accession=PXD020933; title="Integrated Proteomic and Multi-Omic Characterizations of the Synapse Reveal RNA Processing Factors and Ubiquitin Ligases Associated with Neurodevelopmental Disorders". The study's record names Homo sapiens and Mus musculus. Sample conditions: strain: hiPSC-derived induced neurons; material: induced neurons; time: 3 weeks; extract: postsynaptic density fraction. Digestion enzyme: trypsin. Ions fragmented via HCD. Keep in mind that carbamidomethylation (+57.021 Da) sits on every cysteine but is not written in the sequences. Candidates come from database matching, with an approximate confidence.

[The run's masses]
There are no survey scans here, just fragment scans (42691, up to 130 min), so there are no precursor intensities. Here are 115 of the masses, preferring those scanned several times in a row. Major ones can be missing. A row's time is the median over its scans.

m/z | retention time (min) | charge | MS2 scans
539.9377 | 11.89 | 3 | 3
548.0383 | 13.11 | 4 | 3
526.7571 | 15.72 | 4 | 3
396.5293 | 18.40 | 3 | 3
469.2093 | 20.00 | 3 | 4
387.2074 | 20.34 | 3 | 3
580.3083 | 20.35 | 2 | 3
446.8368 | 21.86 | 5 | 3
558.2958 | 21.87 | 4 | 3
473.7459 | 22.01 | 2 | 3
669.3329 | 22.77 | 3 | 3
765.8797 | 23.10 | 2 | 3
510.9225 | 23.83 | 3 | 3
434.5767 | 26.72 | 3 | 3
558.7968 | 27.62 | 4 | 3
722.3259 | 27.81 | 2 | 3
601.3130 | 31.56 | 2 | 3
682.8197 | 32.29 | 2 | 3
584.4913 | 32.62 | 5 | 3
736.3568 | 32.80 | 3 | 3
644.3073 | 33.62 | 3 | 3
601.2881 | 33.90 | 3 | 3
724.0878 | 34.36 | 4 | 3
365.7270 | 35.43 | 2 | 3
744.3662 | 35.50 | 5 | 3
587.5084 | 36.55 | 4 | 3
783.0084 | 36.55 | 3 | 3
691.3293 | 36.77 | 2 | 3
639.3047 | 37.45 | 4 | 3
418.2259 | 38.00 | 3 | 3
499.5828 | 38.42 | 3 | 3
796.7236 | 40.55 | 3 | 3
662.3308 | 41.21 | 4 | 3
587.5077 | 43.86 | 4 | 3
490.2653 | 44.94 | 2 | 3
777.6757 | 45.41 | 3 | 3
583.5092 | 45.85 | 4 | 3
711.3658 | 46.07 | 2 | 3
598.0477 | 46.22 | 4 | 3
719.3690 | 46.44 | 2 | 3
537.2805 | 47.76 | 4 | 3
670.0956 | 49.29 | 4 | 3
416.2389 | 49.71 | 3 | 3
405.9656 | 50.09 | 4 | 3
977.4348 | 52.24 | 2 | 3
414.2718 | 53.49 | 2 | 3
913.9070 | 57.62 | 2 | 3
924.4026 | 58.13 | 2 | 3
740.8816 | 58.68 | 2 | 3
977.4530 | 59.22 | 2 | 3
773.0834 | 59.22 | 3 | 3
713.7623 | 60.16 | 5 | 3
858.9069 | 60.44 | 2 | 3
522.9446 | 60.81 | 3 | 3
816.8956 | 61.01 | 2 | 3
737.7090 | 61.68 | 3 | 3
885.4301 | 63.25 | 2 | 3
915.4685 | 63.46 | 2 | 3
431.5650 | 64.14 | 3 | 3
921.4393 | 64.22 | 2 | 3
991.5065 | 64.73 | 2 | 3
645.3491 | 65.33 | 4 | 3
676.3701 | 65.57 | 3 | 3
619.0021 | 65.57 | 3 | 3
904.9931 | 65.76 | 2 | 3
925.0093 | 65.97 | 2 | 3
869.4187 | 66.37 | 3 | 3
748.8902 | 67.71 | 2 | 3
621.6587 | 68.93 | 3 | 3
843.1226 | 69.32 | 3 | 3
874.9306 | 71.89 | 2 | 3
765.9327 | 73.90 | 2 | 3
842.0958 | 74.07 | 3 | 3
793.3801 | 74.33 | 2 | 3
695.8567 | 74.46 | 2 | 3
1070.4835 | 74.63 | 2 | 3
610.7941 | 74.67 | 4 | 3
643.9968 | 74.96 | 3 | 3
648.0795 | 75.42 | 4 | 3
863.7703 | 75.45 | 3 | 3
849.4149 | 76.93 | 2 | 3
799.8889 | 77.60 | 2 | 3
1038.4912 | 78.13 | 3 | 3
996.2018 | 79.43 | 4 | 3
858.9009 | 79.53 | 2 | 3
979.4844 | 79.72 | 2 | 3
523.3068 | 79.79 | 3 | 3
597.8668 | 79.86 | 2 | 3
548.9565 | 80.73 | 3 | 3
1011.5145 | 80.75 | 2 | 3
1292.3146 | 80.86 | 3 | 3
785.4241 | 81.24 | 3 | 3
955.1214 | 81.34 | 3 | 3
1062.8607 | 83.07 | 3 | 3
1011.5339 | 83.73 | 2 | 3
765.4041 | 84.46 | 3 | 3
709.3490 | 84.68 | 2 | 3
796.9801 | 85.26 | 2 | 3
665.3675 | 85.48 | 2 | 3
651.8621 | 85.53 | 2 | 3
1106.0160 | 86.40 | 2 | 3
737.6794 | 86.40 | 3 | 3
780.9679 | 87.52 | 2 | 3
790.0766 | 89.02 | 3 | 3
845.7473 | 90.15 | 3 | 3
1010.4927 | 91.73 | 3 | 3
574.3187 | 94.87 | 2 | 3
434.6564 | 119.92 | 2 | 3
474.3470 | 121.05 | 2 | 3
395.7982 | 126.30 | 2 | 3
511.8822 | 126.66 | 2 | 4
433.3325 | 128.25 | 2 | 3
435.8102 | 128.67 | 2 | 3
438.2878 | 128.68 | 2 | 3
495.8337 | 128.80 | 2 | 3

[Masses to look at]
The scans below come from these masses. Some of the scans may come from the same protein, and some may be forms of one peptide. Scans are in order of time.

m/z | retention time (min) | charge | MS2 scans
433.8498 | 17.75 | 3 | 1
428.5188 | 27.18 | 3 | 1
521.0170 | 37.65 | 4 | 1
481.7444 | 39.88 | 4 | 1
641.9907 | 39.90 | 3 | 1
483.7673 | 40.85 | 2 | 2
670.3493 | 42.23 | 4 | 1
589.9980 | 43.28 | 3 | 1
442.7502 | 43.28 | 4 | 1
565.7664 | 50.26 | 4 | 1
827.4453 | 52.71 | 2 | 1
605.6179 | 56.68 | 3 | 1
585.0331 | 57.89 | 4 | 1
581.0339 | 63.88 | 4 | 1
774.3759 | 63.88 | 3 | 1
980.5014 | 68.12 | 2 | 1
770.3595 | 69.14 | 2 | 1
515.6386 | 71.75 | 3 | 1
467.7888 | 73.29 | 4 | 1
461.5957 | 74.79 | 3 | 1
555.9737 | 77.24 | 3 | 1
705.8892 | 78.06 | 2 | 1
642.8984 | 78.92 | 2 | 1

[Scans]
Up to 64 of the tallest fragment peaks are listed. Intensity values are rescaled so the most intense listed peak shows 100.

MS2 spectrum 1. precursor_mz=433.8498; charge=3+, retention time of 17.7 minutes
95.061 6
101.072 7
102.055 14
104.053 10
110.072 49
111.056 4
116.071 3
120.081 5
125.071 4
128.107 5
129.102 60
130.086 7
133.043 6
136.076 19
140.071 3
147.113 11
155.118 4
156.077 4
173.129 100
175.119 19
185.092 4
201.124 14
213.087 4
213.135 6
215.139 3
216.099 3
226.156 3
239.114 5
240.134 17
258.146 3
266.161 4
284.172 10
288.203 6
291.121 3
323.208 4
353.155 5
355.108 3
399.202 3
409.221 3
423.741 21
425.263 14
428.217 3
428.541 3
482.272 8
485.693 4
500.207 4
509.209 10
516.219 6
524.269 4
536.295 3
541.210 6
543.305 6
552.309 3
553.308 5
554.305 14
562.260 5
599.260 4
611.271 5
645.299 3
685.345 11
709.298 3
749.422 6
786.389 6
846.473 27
Marked peaks: 102.06 = Imm-E; 104.05 = Imm-M; 110.07 = Imm-H; 129.10 = y1-H2O; 130.09 = y1-NH3; 133.04 = Imm-C(cam); 136.08 = Imm-Y; 147.11 = y1; 173.13 = a2; 201.12 = b2; 266.16 = y2-H2O; 284.17 = y2; 399.20 = y3; 485.69 = y7²⁺; 541.21 = y8-H2O²⁺; 562.26 = y4; 645.30 = y5-CH4SO; 709.30 = y5
Putative IDs:
- SLETCM(+15.99)YDHK, firm, 99%

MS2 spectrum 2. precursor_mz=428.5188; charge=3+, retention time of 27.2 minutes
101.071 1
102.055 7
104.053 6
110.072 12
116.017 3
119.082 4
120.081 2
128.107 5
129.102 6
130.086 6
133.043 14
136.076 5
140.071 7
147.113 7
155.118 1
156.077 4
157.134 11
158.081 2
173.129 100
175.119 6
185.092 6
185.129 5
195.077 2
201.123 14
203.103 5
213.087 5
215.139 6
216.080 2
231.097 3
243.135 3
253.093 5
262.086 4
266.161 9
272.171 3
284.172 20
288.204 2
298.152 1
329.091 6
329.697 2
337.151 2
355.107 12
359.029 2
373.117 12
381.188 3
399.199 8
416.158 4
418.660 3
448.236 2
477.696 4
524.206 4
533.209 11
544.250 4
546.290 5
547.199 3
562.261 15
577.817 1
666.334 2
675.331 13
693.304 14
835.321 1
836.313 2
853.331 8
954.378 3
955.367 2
Compared with scan 1, the neutral mass is about 15.99 Da lighter. Shared peaks include that scan's b2, y1, y2, y3 and y4. Shifted by that mass, divided by the ion's charge: that scan's y5 to 693.30, y7²⁺ to 477.70.
Marked peaks: 102.06 = Imm-E; 104.05 = Imm-M; 110.07 = Imm-H; 129.10 = y1-H2O; 130.09 = y1-NH3; 133.04 = Imm-C(cam); 136.08 = Imm-Y; 147.11 = y1; 173.13 = a2; 201.12 = b2; 203.10 = ET-CO internal; 213.09 = ET-H2O internal; 215.14 = LE-CO internal; 231.10 = ET internal; 243.14 = LE internal; 253.09 = DH internal; 262.09 = TC internal; 266.16 = y2-H2O; 284.17 = y2; 381.19 = y3-H2O; 399.20 = y3; 416.16 = YDH internal; 418.66 = y6-NH3²⁺; 477.70 = y7²⁺; 533.21 = y8-H2O²⁺; 544.25 = y4-H2O; 547.20 = MYDH internal; 562.26 = y4; 693.30 = y5; 835.32 = y6-H2O; 836.31 = y6-NH3; 853.33 = y6; 954.38 = y7
Putative IDs:
- SLETCMYDHK, firm, 99%

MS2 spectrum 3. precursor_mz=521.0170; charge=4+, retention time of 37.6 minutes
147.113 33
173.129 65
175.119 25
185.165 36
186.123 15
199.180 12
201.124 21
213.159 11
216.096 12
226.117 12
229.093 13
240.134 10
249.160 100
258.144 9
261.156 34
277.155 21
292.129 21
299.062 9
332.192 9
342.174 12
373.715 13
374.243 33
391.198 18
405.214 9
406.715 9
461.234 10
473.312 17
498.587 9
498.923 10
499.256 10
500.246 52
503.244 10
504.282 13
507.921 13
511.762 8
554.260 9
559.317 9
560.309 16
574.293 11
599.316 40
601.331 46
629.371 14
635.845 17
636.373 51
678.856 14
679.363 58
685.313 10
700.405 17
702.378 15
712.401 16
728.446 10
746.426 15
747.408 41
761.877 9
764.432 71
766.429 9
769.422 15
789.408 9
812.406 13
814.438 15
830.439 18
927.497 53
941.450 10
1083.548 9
Marked peaks: 147.11 = y1; 258.14 = y2-NH3; 332.19 = y3; 461.23 = y4; 500.25 = b4; 507.92 = b13³⁺; 560.31 = y5; 599.32 = b5; 712.40 = b6; 769.42 = b7
Putative IDs:
- RVEDVLGKGWEN(+0.98)HVEGQK, good, 90%

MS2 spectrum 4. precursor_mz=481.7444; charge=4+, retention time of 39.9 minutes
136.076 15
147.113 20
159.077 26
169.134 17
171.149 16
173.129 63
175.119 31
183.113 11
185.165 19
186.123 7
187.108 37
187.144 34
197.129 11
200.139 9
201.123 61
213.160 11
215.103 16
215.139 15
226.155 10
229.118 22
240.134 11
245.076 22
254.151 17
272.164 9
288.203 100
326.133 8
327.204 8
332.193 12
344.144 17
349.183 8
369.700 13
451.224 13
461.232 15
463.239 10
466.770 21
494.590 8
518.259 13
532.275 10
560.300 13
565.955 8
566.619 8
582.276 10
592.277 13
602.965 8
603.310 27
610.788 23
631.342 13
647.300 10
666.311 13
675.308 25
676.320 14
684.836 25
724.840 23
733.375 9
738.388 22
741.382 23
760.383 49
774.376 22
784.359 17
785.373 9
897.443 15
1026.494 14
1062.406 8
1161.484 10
Compared with scan 3, the neutral mass is about 157.09 Da lighter. The peaks in common include that scan's y1, y3, y4 and y5.
Marked peaks: 147.11 = y1; 201.12 = a2; 229.12 = b2; 326.13 = b3-H2O; 332.19 = y3; 344.14 = b3; 349.18 = y6²⁺; 461.23 = y4; 494.59 = y13³⁺; 560.30 = y5; 565.96 = y15³⁺; 592.28 = y10²⁺; 676.32 = y12-NH3²⁺; 684.84 = y12²⁺; 741.38 = y13²⁺
Putative IDs:
- VEDVLGKGWENHVEGQK, firm, 99%
Looks chimeric with: TGTIVVEGHELHDEDIR [z=4] - 159.08 = b2; 175.12 = y1; 288.20 = y2; 532.28 = y4; 647.30 = y5; 784.36 = y6; 897.44 = y7

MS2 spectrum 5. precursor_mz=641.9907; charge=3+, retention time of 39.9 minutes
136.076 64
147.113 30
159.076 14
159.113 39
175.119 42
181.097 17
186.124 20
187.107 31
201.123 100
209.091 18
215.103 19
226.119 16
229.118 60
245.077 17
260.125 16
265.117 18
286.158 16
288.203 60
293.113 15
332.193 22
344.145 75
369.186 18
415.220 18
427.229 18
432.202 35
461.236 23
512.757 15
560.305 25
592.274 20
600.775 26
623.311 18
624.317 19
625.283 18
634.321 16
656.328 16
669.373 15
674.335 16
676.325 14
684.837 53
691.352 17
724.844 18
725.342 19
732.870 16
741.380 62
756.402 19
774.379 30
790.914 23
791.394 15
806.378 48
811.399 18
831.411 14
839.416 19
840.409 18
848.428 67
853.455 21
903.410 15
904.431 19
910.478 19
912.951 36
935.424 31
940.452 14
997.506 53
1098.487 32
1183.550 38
The same neutral mass as scan 4, in a different charge state and at about the same time. Shared peaks include that scan's b3, y1, y3, y4, y5, y10²⁺, y12²⁺ and y13²⁺.
Marked peaks: 147.11 = y1; 186.12 = GK internal; 187.11 = DV-CO internal; 201.12 = a2; 215.10 = DV internal; 229.12 = b2; 245.08 = ED internal; 332.19 = y3; 344.15 = b3; 461.24 = y4; 560.31 = y5; 592.27 = y10²⁺; 656.33 = y11²⁺; 676.33 = y12-NH3²⁺; 684.84 = y12²⁺; 732.87 = y13-NH3²⁺; 741.38 = y13²⁺; 790.91 = y14²⁺; 811.40 = y7; 839.42 = y15-H2O²⁺; 848.43 = y15²⁺; 904.43 = y16-NH3²⁺; 912.95 = y16²⁺; 940.45 = y8; 1183.55 = y10
Putative IDs:
- VEDVLGKGWENHVEGQK, firm, 99%

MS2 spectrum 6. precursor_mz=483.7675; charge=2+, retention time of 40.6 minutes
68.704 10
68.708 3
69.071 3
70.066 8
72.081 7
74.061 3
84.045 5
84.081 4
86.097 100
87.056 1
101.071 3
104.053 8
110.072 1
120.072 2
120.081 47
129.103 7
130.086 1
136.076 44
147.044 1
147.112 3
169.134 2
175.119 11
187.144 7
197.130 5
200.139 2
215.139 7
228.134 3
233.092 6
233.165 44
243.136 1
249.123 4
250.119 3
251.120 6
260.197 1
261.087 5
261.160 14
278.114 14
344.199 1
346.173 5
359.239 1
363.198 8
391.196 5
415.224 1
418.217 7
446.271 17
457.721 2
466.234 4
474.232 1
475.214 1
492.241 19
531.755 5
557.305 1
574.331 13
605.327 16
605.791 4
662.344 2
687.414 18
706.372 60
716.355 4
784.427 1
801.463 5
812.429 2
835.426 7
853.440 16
Marked peaks: 74.06 = Imm-T; 84.05 = Imm-E-H2O; 86.10 = Imm-L/I; 120.08 = Imm-F; 175.12 = y1; 187.14 = TI-CO internal; 197.13 = TI-H2O internal; 215.14 = TI internal; 233.17 = a2; 243.14 = IE internal; 249.12 = FT internal; 261.16 = b2; 344.20 = b3-H2O; 346.17 = y3-NH3; 363.20 = y3; 418.22 = y7-H2O²⁺; 474.23 = y4-H2O; 475.21 = y4-NH3; 492.24 = y4; 605.33 = y5; 706.37 = y6; 835.43 = y7-H2O; 853.44 = y7
Putative IDs:
- IFTIESTR, firm, 99%
Looks chimeric with: YNLQSALR [z=2] - 278.11 = b2; 359.24 = y3; 391.20 = b3; 446.27 = y4; 574.33 = y5; 687.41 = y6

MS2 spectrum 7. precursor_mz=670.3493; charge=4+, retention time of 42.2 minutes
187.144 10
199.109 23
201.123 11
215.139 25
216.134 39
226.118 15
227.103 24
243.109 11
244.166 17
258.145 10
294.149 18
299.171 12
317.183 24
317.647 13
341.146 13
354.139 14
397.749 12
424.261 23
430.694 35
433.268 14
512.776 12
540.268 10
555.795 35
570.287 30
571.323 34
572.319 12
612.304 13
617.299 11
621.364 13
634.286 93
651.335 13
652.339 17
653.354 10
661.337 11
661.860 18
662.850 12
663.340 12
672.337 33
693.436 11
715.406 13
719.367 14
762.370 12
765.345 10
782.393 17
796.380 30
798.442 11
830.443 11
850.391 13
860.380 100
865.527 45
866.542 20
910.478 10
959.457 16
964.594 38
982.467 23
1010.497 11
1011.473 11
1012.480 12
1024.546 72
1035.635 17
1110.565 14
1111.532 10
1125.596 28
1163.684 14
Marked peaks: 294.15 = y2; 299.17 = VAQ internal; 317.65 = y5²⁺; 341.15 = PQD internal; 397.75 = b7²⁺; 424.26 = b8-H2O²⁺; 430.69 = y7²⁺; 433.27 = b8²⁺; 570.29 = y5-CH4SO; 634.29 = y5; 693.44 = b6; 796.38 = y7-CH4SO; 860.38 = y7; 865.53 = b8; 959.46 = y8; 964.59 = b9; 1035.64 = b10; 1163.68 = b11
Putative IDs:
- VLRPQVTAVAQQNQGEVPEPQDM(+15.99)K, good, 90%

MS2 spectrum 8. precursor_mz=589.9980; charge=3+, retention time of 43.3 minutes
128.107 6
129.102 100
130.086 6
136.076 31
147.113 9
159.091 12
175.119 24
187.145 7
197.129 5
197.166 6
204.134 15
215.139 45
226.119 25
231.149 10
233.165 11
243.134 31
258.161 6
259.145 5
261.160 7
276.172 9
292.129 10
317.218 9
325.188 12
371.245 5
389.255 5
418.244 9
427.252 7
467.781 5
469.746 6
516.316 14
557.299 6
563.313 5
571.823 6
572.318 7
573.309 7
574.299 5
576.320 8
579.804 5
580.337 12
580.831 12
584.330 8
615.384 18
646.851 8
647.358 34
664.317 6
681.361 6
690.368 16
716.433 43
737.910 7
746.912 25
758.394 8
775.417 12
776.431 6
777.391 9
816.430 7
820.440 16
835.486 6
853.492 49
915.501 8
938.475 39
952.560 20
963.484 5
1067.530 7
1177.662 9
Marked peaks: 175.12 = y1; 226.12 = PQ internal; 233.17 = FL-CO internal; 258.16 = b2-H2O; 259.15 = b2-NH3; 261.16 = FL internal; 276.17 = b2; 325.19 = PQV internal; 371.25 = b3-H2O; 389.26 = b3; 418.24 = y7-H2O²⁺; 427.25 = y7²⁺; 467.78 = y8-H2O²⁺; 516.32 = y4; 573.31 = b5-H2O; 580.34 = y10-H2O²⁺; 580.83 = y10-NH3²⁺; 584.33 = precursor-NH3³⁺; 615.38 = y5; 646.85 = y11²⁺; 681.36 = y12-H2O²⁺; 690.37 = y12²⁺; 716.43 = y6; 737.91 = y13-H2O²⁺; 746.91 = y13²⁺; 816.43 = b7; 820.44 = y14²⁺; 835.49 = y7-H2O; 853.49 = y7; 915.50 = b8; 952.56 = y8; 1177.66 = y10
Putative IDs:
- KFLSDPQVHTVLVER, firm, 99%

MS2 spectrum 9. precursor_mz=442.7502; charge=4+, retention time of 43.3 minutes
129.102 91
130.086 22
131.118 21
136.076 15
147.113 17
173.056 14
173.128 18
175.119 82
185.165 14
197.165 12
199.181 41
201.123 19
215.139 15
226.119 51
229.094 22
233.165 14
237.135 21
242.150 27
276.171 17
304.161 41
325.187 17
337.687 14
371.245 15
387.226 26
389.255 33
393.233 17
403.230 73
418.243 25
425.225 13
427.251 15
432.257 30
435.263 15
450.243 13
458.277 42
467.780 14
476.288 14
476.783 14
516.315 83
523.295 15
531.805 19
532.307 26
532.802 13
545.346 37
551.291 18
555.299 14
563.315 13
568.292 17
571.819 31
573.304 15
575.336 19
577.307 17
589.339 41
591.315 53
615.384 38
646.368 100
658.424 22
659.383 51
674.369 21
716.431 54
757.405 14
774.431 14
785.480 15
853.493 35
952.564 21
Same neutral mass as scan 8, at another charge and at about the same time. Shared peaks include that scan's b3, y1, y4, y5, y6, y7, y7²⁺ and y8.
Marked peaks: 173.13 = LS-CO internal; 175.12 = y1; 201.12 = LS internal; 226.12 = PQ internal; 237.14 = VH internal; 276.17 = b2; 304.16 = y2; 325.19 = PQV internal; 371.25 = b3-H2O; 389.26 = b3; 393.23 = y10³⁺; 403.23 = y3; 418.24 = y7-H2O²⁺; 427.25 = y7²⁺; 458.28 = b4-H2O; 467.78 = y8-H2O²⁺; 476.29 = b4; 476.78 = y8²⁺; 516.32 = y4; 531.81 = y9-H2O²⁺; 573.30 = b5-H2O; 577.31 = b10²⁺; 589.34 = y10²⁺; 591.32 = b5; 615.38 = y5; 674.37 = b12-H2O²⁺; 716.43 = y6; 853.49 = y7; 952.56 = y8
Putative IDs:
- KFLSDPQVHTVLVER, firm, 99%

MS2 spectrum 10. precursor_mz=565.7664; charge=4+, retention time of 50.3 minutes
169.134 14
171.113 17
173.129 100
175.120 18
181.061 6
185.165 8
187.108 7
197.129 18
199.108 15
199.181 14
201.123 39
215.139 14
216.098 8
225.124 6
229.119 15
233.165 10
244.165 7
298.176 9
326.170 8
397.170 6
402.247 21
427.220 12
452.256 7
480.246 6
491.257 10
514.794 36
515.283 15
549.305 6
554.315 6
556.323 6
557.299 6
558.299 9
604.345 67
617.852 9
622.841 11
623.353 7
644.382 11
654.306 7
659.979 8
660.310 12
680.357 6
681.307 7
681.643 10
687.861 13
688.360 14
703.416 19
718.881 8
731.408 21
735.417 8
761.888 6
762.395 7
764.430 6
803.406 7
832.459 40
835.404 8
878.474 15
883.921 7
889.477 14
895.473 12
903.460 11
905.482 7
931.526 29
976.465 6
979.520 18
Marked peaks: 173.13 = a2; 175.12 = y1; 201.12 = b2; 402.25 = y3; 554.32 = y9²⁺; 622.84 = y10²⁺; 644.38 = y5; 680.36 = y11²⁺; 731.41 = y6; 761.89 = y12²⁺; 762.40 = y12²⁺+i; 803.41 = y13-CH4SO²⁺; 835.40 = y13²⁺; 878.47 = y7; 979.52 = y8
Putative IDs:
- SLETCM(+15.99)YDHKTFSEILNR, firm, 99%

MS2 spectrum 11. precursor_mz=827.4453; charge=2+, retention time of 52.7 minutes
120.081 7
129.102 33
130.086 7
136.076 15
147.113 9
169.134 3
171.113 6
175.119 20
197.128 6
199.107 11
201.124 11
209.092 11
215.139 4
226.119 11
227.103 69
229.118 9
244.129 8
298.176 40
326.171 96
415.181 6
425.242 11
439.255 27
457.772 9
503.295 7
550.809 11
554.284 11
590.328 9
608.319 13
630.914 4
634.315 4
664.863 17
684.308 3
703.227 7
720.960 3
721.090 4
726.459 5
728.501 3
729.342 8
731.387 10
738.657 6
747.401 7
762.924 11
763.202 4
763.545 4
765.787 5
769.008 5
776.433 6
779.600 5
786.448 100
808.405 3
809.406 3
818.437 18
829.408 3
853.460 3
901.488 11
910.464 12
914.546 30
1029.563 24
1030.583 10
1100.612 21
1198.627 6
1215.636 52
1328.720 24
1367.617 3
Marked peaks: 169.13 = PV-CO internal; 175.12 = y1; 197.13 = PV internal; 199.11 = a2; 201.12 = ID-CO internal; 209.09 = b2-H2O; 227.10 = b2; 229.12 = ID internal; 244.13 = DK internal; 298.18 = a3; 326.17 = b3; 415.18 = IDAD internal; 425.24 = PVID internal; 439.26 = b4; 457.77 = y8²⁺; 503.30 = y4; 550.81 = y10²⁺; 554.28 = b5; 590.33 = y5; 608.32 = y11²⁺; 664.86 = y12²⁺; 731.39 = b14-H2O²⁺; 762.92 = y14²⁺; 786.45 = y7; 818.44 = precursor-H2O²⁺; 914.55 = y8; 1029.56 = y9; 1100.61 = y10; 1215.64 = y11; 1328.72 = y12
Putative IDs:
- (+27.99)-TPVIDADKPVSSQLR, good, 85%

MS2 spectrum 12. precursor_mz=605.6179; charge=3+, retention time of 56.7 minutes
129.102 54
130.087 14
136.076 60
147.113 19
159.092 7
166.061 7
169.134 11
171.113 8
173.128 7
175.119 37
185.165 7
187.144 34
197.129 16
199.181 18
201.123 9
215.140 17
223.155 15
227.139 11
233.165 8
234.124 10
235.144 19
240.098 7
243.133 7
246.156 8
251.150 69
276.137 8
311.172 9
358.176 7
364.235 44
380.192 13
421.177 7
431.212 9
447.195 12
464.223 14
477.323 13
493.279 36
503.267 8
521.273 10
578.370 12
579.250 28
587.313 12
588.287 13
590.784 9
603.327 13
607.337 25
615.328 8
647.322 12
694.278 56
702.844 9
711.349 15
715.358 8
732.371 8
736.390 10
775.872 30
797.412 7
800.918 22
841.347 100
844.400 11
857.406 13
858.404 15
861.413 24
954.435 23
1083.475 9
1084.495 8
Marked peaks: 159.09 = Imm-W; 175.12 = y1; 243.13 = b4-H2O²⁺; 246.16 = y2; 276.14 = b2; 358.18 = b6-NH3²⁺; 421.18 = y6²⁺; 431.21 = b7²⁺; 447.20 = y3-NH3; 464.22 = y3; 503.27 = b4; 579.25 = y4; 694.28 = y5; 732.37 = b6; 797.41 = b7-CH4SO; 841.35 = y6; 861.41 = b7; 954.44 = y7; 1083.48 = y8
Putative IDs:
- M(+15.99)KLNTQEIFDDW(+31.99)AR, good, 90%

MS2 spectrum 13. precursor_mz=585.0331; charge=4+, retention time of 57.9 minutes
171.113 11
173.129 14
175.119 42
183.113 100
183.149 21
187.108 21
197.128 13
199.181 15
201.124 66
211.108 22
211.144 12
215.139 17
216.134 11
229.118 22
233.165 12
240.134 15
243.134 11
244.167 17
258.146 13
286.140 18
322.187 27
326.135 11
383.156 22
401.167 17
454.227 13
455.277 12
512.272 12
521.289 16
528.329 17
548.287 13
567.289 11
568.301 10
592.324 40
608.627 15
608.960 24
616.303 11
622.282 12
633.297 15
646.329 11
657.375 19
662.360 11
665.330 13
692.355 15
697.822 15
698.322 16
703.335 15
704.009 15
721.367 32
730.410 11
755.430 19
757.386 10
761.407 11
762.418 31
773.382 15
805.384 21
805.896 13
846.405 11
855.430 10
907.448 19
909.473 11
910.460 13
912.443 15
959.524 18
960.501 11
Marked peaks: 175.12 = y1; 201.12 = a2; 211.11 = b2-H2O; 229.12 = b2; 286.14 = DGL internal; 326.14 = b3-H2O; 383.16 = b4-H2O; 401.17 = b4; 454.23 = y7²⁺; 521.29 = y4; 528.33 = y5-CH4SO; 592.32 = y5; 608.63 = y16³⁺; 608.96 = y16³⁺+i; 633.30 = y11²⁺; 646.33 = y17³⁺; 665.33 = y18³⁺; 697.82 = y12²⁺; 698.32 = y12²⁺+i; 721.37 = y6; 773.38 = y14-CH4SO²⁺; 805.38 = y14²⁺; 846.41 = y15-NH3²⁺; 907.45 = y7; 912.44 = y16²⁺
Putative IDs:
- EVDGLDVSKEGTEAWEAAM(+15.99)KR, firm, 99%

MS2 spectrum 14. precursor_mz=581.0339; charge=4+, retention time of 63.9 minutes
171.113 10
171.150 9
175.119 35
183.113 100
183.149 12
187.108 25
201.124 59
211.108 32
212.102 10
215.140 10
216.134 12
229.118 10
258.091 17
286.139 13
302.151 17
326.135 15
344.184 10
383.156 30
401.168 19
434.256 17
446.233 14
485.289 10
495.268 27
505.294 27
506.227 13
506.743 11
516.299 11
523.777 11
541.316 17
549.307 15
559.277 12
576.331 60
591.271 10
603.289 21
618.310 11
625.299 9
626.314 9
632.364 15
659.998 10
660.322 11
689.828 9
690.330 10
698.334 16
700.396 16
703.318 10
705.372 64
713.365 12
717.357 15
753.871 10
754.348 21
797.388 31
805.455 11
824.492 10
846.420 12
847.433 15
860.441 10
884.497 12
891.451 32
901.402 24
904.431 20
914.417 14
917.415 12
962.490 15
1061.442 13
Against scan 13, this peptide measures about 16.00 Da lighter. The peaks in common include scan 13's b2, b4 and y1. Shifted by that mass, divided by the ion's charge: scan 13's y4 to 505.29, y5 to 576.33, y6 to 705.37, y7 to 891.45, y7²⁺ to 446.23.
Marked peaks: 171.11 = GL internal; 175.12 = y1; 187.11 = VS internal; 201.12 = a2; 211.11 = b2-H2O; 216.13 = SK internal; 229.12 = b2; 286.14 = DGL internal; 326.14 = b3-H2O; 344.18 = y6-H2O²⁺; 383.16 = b4-H2O; 401.17 = b4; 434.26 = y3; 446.23 = y7²⁺; 505.29 = y4; 576.33 = y5; 603.29 = y16³⁺; 625.30 = y11²⁺; 660.00 = y18³⁺; 689.83 = y12²⁺; 690.33 = y12²⁺+i; 698.33 = y19³⁺; 705.37 = y6; 753.87 = y13²⁺; 797.39 = y14²⁺; 891.45 = y7; 904.43 = y16²⁺; 962.49 = y8
Putative IDs:
- EVDGLDVSKEGTEAWEAAMKR, firm, 99%

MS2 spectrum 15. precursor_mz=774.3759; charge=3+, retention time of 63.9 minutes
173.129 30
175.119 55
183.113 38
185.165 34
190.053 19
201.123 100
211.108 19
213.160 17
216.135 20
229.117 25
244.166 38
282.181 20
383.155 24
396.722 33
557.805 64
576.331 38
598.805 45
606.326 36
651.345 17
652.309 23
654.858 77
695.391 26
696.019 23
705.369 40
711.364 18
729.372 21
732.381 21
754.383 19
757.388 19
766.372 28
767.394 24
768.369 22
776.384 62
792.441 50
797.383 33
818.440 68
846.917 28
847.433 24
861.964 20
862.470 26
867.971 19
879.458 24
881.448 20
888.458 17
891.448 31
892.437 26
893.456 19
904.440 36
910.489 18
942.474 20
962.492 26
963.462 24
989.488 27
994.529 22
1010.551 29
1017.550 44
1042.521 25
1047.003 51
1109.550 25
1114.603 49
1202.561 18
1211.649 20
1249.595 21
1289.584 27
The same neutral mass as scan 14, in a different charge state and at about the same time. The peaks in common include that scan's b2, y1, y5, y6, y7, y8, y14²⁺ and y16²⁺.
Marked peaks: 175.12 = y1; 201.12 = a2; 211.11 = b2-H2O; 229.12 = b2; 383.16 = b4-H2O; 576.33 = y5; 705.37 = y6; 768.37 = precursor-H2O³⁺; 797.38 = y14²⁺; 846.92 = y15²⁺; 891.45 = y7; 904.44 = y16²⁺; 962.49 = y8; 989.49 = y18²⁺; 1047.00 = y19²⁺; 1249.60 = y11
Putative IDs:
- EVDGLDVSKEGTEAWEAAMKR, firm, 99%

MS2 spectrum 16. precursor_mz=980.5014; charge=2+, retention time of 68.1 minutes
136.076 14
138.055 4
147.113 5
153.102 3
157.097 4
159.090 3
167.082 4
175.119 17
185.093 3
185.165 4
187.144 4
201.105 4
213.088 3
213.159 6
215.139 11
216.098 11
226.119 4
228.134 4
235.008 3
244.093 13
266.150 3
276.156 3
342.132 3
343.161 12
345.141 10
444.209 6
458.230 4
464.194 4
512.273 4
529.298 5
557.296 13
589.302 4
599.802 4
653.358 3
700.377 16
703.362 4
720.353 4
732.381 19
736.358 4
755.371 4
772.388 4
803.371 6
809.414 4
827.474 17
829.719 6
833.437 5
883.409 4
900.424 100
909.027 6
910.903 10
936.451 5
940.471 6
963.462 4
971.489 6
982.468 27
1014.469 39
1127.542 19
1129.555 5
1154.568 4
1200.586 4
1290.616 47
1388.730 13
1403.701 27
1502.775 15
Marked peaks: 136.08 = Imm-Y; 175.12 = y1; 185.17 = VI-CO internal; 187.14 = a2; 213.16 = VI internal; 215.14 = b2; 216.10 = N(+0.98)Q-CO internal; 228.13 = QV internal; 244.09 = N(+0.98)Q internal; 343.16 = N(+0.98)QV internal; 345.14 = TN(+0.98)Q internal; 444.21 = TN(+0.98)QV internal; 458.23 = b4; 464.19 = y3; 529.30 = a5; 557.30 = b5; 653.36 = b6-NH3; 803.37 = y6; 833.44 = b7; 883.41 = y7-NH3; 900.42 = y7; 971.49 = precursor-H2O²⁺; 1014.47 = y8; 1127.54 = y9; 1290.62 = y10; 1403.70 = y11; 1502.78 = y12
Putative IDs:
- ITN(+0.98)QVIYLNPPIEECR, good, 85%
- ITNQ(+0.98)VIYLNPPIEECR, speculative, 15%
Positional isomers that this scan does not fully resolve.

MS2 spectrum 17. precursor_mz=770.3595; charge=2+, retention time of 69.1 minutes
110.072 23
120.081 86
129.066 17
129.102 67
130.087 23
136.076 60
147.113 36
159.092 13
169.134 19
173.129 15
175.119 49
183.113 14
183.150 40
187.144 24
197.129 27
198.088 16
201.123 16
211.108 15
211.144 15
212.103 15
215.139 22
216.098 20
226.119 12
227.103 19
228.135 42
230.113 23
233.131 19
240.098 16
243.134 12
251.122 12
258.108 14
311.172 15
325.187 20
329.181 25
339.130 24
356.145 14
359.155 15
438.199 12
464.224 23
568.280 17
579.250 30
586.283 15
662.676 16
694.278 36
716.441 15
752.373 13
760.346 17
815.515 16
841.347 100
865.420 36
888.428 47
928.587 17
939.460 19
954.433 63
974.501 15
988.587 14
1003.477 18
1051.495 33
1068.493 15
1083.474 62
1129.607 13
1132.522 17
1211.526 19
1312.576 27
Compared with scan 12, the neutral mass is about 275.13 Da lighter. Recurring here: that scan's y1, y3, y4, y5, y6, y7 and y8. Shifted by that mass: scan 12's b4 to 228.14 (b2 here), b7 to 586.28 (b5 here).
Marked peaks: 120.08 = Imm-F; 159.09 = Imm-W; 175.12 = y1; 211.11 = b2-NH3; 228.14 = b2; 311.17 = b3-H2O; 329.18 = b3; 359.16 = TQE internal; 464.22 = y3; 568.28 = b5-H2O; 579.25 = y4; 586.28 = b5; 694.28 = y5; 841.35 = y6; 954.43 = y7; 1083.47 = y8; 1211.53 = y9; 1312.58 = y10
Putative IDs:
- LNTQEIFDDW(+31.99)AR, good, 90%

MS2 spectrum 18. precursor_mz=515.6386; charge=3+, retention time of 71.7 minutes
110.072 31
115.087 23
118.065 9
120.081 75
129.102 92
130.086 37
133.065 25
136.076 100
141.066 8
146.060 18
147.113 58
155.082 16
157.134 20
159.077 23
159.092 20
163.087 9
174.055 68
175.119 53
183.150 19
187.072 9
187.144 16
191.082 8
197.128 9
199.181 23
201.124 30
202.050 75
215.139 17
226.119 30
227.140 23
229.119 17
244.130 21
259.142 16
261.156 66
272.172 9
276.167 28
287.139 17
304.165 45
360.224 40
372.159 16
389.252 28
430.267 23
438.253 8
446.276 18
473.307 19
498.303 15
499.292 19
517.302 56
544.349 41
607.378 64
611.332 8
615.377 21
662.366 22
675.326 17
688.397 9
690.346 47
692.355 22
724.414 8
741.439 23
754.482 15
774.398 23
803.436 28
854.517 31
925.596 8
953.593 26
Marked peaks: 120.08 = Imm-F; 129.10 = y1-H2O; 130.09 = y1-NH3; 147.11 = y1; 159.09 = Imm-W; 191.08 = a1; 244.13 = y2-NH3; 261.16 = y2; 304.17 = a2; 360.22 = y3; 473.31 = y4; 544.35 = y5; 607.38 = y11²⁺; 675.33 = b5-NH3; 692.36 = b5; 754.48 = y7; 774.40 = b6-NH3
Putative IDs:
- W(+31.99)LGFRVPLAIVNK, good, 90%

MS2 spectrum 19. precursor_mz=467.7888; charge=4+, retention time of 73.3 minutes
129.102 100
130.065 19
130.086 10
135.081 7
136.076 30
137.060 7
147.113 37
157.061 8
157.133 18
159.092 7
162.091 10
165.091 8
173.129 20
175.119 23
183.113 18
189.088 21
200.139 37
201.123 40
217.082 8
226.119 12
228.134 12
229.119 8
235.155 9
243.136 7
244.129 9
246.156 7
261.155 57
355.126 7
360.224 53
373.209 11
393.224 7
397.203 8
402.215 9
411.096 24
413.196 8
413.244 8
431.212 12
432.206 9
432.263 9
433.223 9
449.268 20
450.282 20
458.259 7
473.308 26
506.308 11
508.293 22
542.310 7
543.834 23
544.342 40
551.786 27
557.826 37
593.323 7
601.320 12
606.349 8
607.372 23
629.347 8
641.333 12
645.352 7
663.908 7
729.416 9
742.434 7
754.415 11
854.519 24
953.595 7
Relative to scan 18, this peptide measures about 323.23 Da heavier. Shared peaks include that scan's y1, y2, y3, y4, y5 and y11²⁺.
Marked peaks: 129.10 = y1-H2O; 130.09 = y1-NH3; 147.11 = y1; 159.09 = Imm-W; 200.14 = a2; 228.13 = b2; 244.13 = y2-NH3; 261.16 = y2; 360.22 = y3; 473.31 = y4; 508.29 = b8²⁺; 542.31 = b4; 544.34 = y5; 557.83 = b9²⁺; 606.35 = b10²⁺; 607.37 = y11²⁺; 663.91 = y12²⁺
Putative IDs:
- NLKWLGFRVPLAIVNK, firm, 99%

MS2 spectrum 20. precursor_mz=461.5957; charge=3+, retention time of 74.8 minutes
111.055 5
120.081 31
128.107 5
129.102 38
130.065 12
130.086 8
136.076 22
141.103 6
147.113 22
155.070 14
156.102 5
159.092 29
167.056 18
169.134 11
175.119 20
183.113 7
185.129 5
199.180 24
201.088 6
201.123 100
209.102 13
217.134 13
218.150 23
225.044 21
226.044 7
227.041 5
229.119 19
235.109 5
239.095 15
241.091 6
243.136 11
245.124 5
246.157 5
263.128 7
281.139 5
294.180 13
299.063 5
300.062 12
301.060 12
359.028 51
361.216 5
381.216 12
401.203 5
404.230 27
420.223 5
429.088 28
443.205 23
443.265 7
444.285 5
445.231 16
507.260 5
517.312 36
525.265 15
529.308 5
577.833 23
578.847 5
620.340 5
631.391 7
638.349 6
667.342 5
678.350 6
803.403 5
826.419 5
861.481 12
Marked peaks: 129.10 = y1-H2O; 130.09 = y1-NH3; 147.11 = y1; 159.09 = Imm-W; 201.12 = a2; 218.15 = y2; 229.12 = b2; 294.18 = PPV internal; 381.22 = PPVS internal; 404.23 = y3; 517.31 = y4; 525.27 = PPVSGS internal; 529.31 = y10²⁺; 577.83 = y11²⁺; 861.48 = y8
Putative IDs:
- DLPPVSGSIIWAK, firm, 99%

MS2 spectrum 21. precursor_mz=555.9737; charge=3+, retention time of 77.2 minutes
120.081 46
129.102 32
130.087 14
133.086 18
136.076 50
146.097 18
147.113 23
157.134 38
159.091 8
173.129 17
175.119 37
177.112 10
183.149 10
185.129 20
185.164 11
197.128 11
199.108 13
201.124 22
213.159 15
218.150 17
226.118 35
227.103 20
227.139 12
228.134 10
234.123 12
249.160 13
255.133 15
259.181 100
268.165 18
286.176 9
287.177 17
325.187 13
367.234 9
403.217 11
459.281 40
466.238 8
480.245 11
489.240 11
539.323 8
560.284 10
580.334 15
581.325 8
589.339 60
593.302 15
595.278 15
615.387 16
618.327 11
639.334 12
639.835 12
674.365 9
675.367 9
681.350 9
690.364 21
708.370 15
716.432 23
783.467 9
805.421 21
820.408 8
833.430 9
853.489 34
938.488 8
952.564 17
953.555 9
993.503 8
Relative to scan 9, the neutral mass is about 102.07 Da lighter. The peaks in common include that scan's y1, y5, y6, y7, y8 and y10²⁺. Shifted by that mass: scan 9's b3 to 287.18 (b2 here), b5 to 489.24 (b4 here).
Marked peaks: 120.08 = Imm-F; 146.10 = a1; 175.12 = y1; 259.18 = a2; 287.18 = b2; 325.19 = PQV internal; 489.24 = b4; 580.33 = y10-H2O²⁺; 589.34 = y10²⁺; 615.39 = y5; 681.35 = y12-H2O²⁺; 690.36 = y12²⁺; 716.43 = y6; 853.49 = y7; 952.56 = y8
Putative IDs:
- (+26.02)-FLSDPQVHTVLVER, fair, 80%

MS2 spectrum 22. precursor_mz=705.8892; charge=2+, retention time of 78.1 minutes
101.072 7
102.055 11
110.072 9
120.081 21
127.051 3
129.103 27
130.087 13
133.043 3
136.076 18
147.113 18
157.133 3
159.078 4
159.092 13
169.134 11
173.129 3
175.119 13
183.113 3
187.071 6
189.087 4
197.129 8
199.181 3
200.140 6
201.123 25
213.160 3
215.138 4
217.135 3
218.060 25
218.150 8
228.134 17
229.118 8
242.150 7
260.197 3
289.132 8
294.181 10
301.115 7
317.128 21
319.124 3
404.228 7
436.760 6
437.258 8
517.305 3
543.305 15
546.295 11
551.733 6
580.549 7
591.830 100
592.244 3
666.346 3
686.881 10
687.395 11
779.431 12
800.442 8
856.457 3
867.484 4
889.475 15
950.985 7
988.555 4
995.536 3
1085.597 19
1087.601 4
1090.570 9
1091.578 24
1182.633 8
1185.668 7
Relative to scan 20, this peptide measures about 28.00 Da heavier. Shared peaks include scan 20's b2, y1, y2, y3 and y4. Shifted by that mass, divided by the ion's charge: scan 20's y8 to 889.48, y10²⁺ to 543.31, y11²⁺ to 591.83.
Marked peaks: 129.10 = y1-H2O; 130.09 = y1-NH3; 147.11 = y1; 159.09 = Imm-W; 200.14 = y2-H2O; 201.12 = a2; 218.15 = y2; 229.12 = b2; 294.18 = PPV internal; 404.23 = y3; 517.31 = y4; 543.31 = y10²⁺; 591.83 = y11²⁺; 666.35 = b7; 889.48 = y8; 988.56 = y9; 1085.60 = y10; 1182.63 = y11
Putative IDs:
- DLPPVSGS(+27.99)IIWAK, fair, 70%
- DLPPVS(+27.99)GSIIWAK, speculative, 20%
Positional isomers that this scan does not fully resolve.

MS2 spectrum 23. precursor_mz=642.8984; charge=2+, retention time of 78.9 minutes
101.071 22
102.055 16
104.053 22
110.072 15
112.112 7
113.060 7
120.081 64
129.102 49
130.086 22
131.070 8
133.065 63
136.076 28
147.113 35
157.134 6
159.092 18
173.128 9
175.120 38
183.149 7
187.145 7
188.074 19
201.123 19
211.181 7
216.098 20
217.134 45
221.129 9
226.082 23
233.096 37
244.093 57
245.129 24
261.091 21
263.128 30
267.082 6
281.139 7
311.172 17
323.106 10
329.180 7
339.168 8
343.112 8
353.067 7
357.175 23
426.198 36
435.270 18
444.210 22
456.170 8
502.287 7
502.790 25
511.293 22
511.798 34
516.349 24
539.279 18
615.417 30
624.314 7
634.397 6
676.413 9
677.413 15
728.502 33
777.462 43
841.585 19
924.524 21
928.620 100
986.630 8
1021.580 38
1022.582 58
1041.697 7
Marked peaks: 129.10 = y1-H2O; 130.09 = y1-NH3; 147.11 = y1; 216.10 = a2; 226.08 = b2-H2O; 244.09 = b2; 329.18 = a3; 339.17 = b3-H2O; 357.18 = b3; 426.20 = b4-H2O; 444.21 = b4; 516.35 = y5; 539.28 = b5-H2O; 615.42 = y6; 728.50 = y7; 841.59 = y8; 928.62 = y9; 1041.70 = y10
Putative IDs:
- (+27.99)-NTISLLVAGLKK, fair, 75%
- NT(+27.99)ISLLVAGLKK, speculative, 10%
Positional isomers that this scan does not fully resolve.

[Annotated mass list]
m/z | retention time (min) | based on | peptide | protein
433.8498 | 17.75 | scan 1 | SLETCM(+15.99)YDHK | DYNC1H1
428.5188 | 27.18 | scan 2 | SLETCMYDHK | DYNC1H1
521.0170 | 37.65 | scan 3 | RVEDVLGKGWEN(+0.98)HVEGQK | DYNC1H1
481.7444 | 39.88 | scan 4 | VEDVLGKGWENHVEGQK | DYNC1H1
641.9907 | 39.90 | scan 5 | VEDVLGKGWENHVEGQK | DYNC1H1
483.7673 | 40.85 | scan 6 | IFTIESTR | DYNC1H1
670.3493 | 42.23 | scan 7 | VLRPQVTAVAQQNQGEVPEPQDM(+15.99)K | DYNC1H1
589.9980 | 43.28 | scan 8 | KFLSDPQVHTVLVER | DYNC1H1
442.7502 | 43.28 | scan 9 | KFLSDPQVHTVLVER | DYNC1H1
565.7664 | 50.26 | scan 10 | SLETCM(+15.99)YDHKTFSEILNR | DYNC1H1
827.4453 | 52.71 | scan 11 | (+27.99)-TPVIDADKPVSSQLR | DYNC1H1
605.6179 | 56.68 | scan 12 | M(+15.99)KLNTQEIFDDW(+31.99)AR | DYNC1H1
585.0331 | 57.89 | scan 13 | EVDGLDVSKEGTEAWEAAM(+15.99)KR | DYNC1H1
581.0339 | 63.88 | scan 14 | EVDGLDVSKEGTEAWEAAMKR | DYNC1H1
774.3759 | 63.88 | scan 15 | EVDGLDVSKEGTEAWEAAMKR | DYNC1H1
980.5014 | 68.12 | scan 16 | ITN(+0.98)QVIYLNPPIEECR (site uncertain) | DYNC1H1
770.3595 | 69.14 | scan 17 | LNTQEIFDDW(+31.99)AR | DYNC1H1
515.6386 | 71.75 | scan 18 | W(+31.99)LGFRVPLAIVNK | DYNC1H1
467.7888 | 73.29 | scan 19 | NLKWLGFRVPLAIVNK | DYNC1H1
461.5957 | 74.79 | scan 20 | DLPPVSGSIIWAK | DYNC1H1
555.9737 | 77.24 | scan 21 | (+26.02)-FLSDPQVHTVLVER (uncertain) | DYNC1H1, if the peptide is right
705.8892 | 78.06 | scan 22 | DLPPVSGS(+27.99)IIWAK (site uncertain) | DYNC1H1
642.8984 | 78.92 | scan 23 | (+27.99)-NTISLLVAGLKK (site uncertain) | DYNC1H1

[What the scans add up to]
- Scans 1, 2, 3, 4, 5, 6, 7, 8, 9, 10, 11, 12, 13, 14, 15, 16, 17, 18, 19, 20, 22 and 23: 16 peptides of Cytoplasmic dynein 1 heavy chain 1 (DYNC1H1, Q14204). These scans cover residues 67-81, 122-136, 483-506, 532-552, 640-652, 664-681, 691-704, 717-724, 752-767, 799-810, 863-880 and 964-979 of its 4646 residues. Scan 21 may belong here too.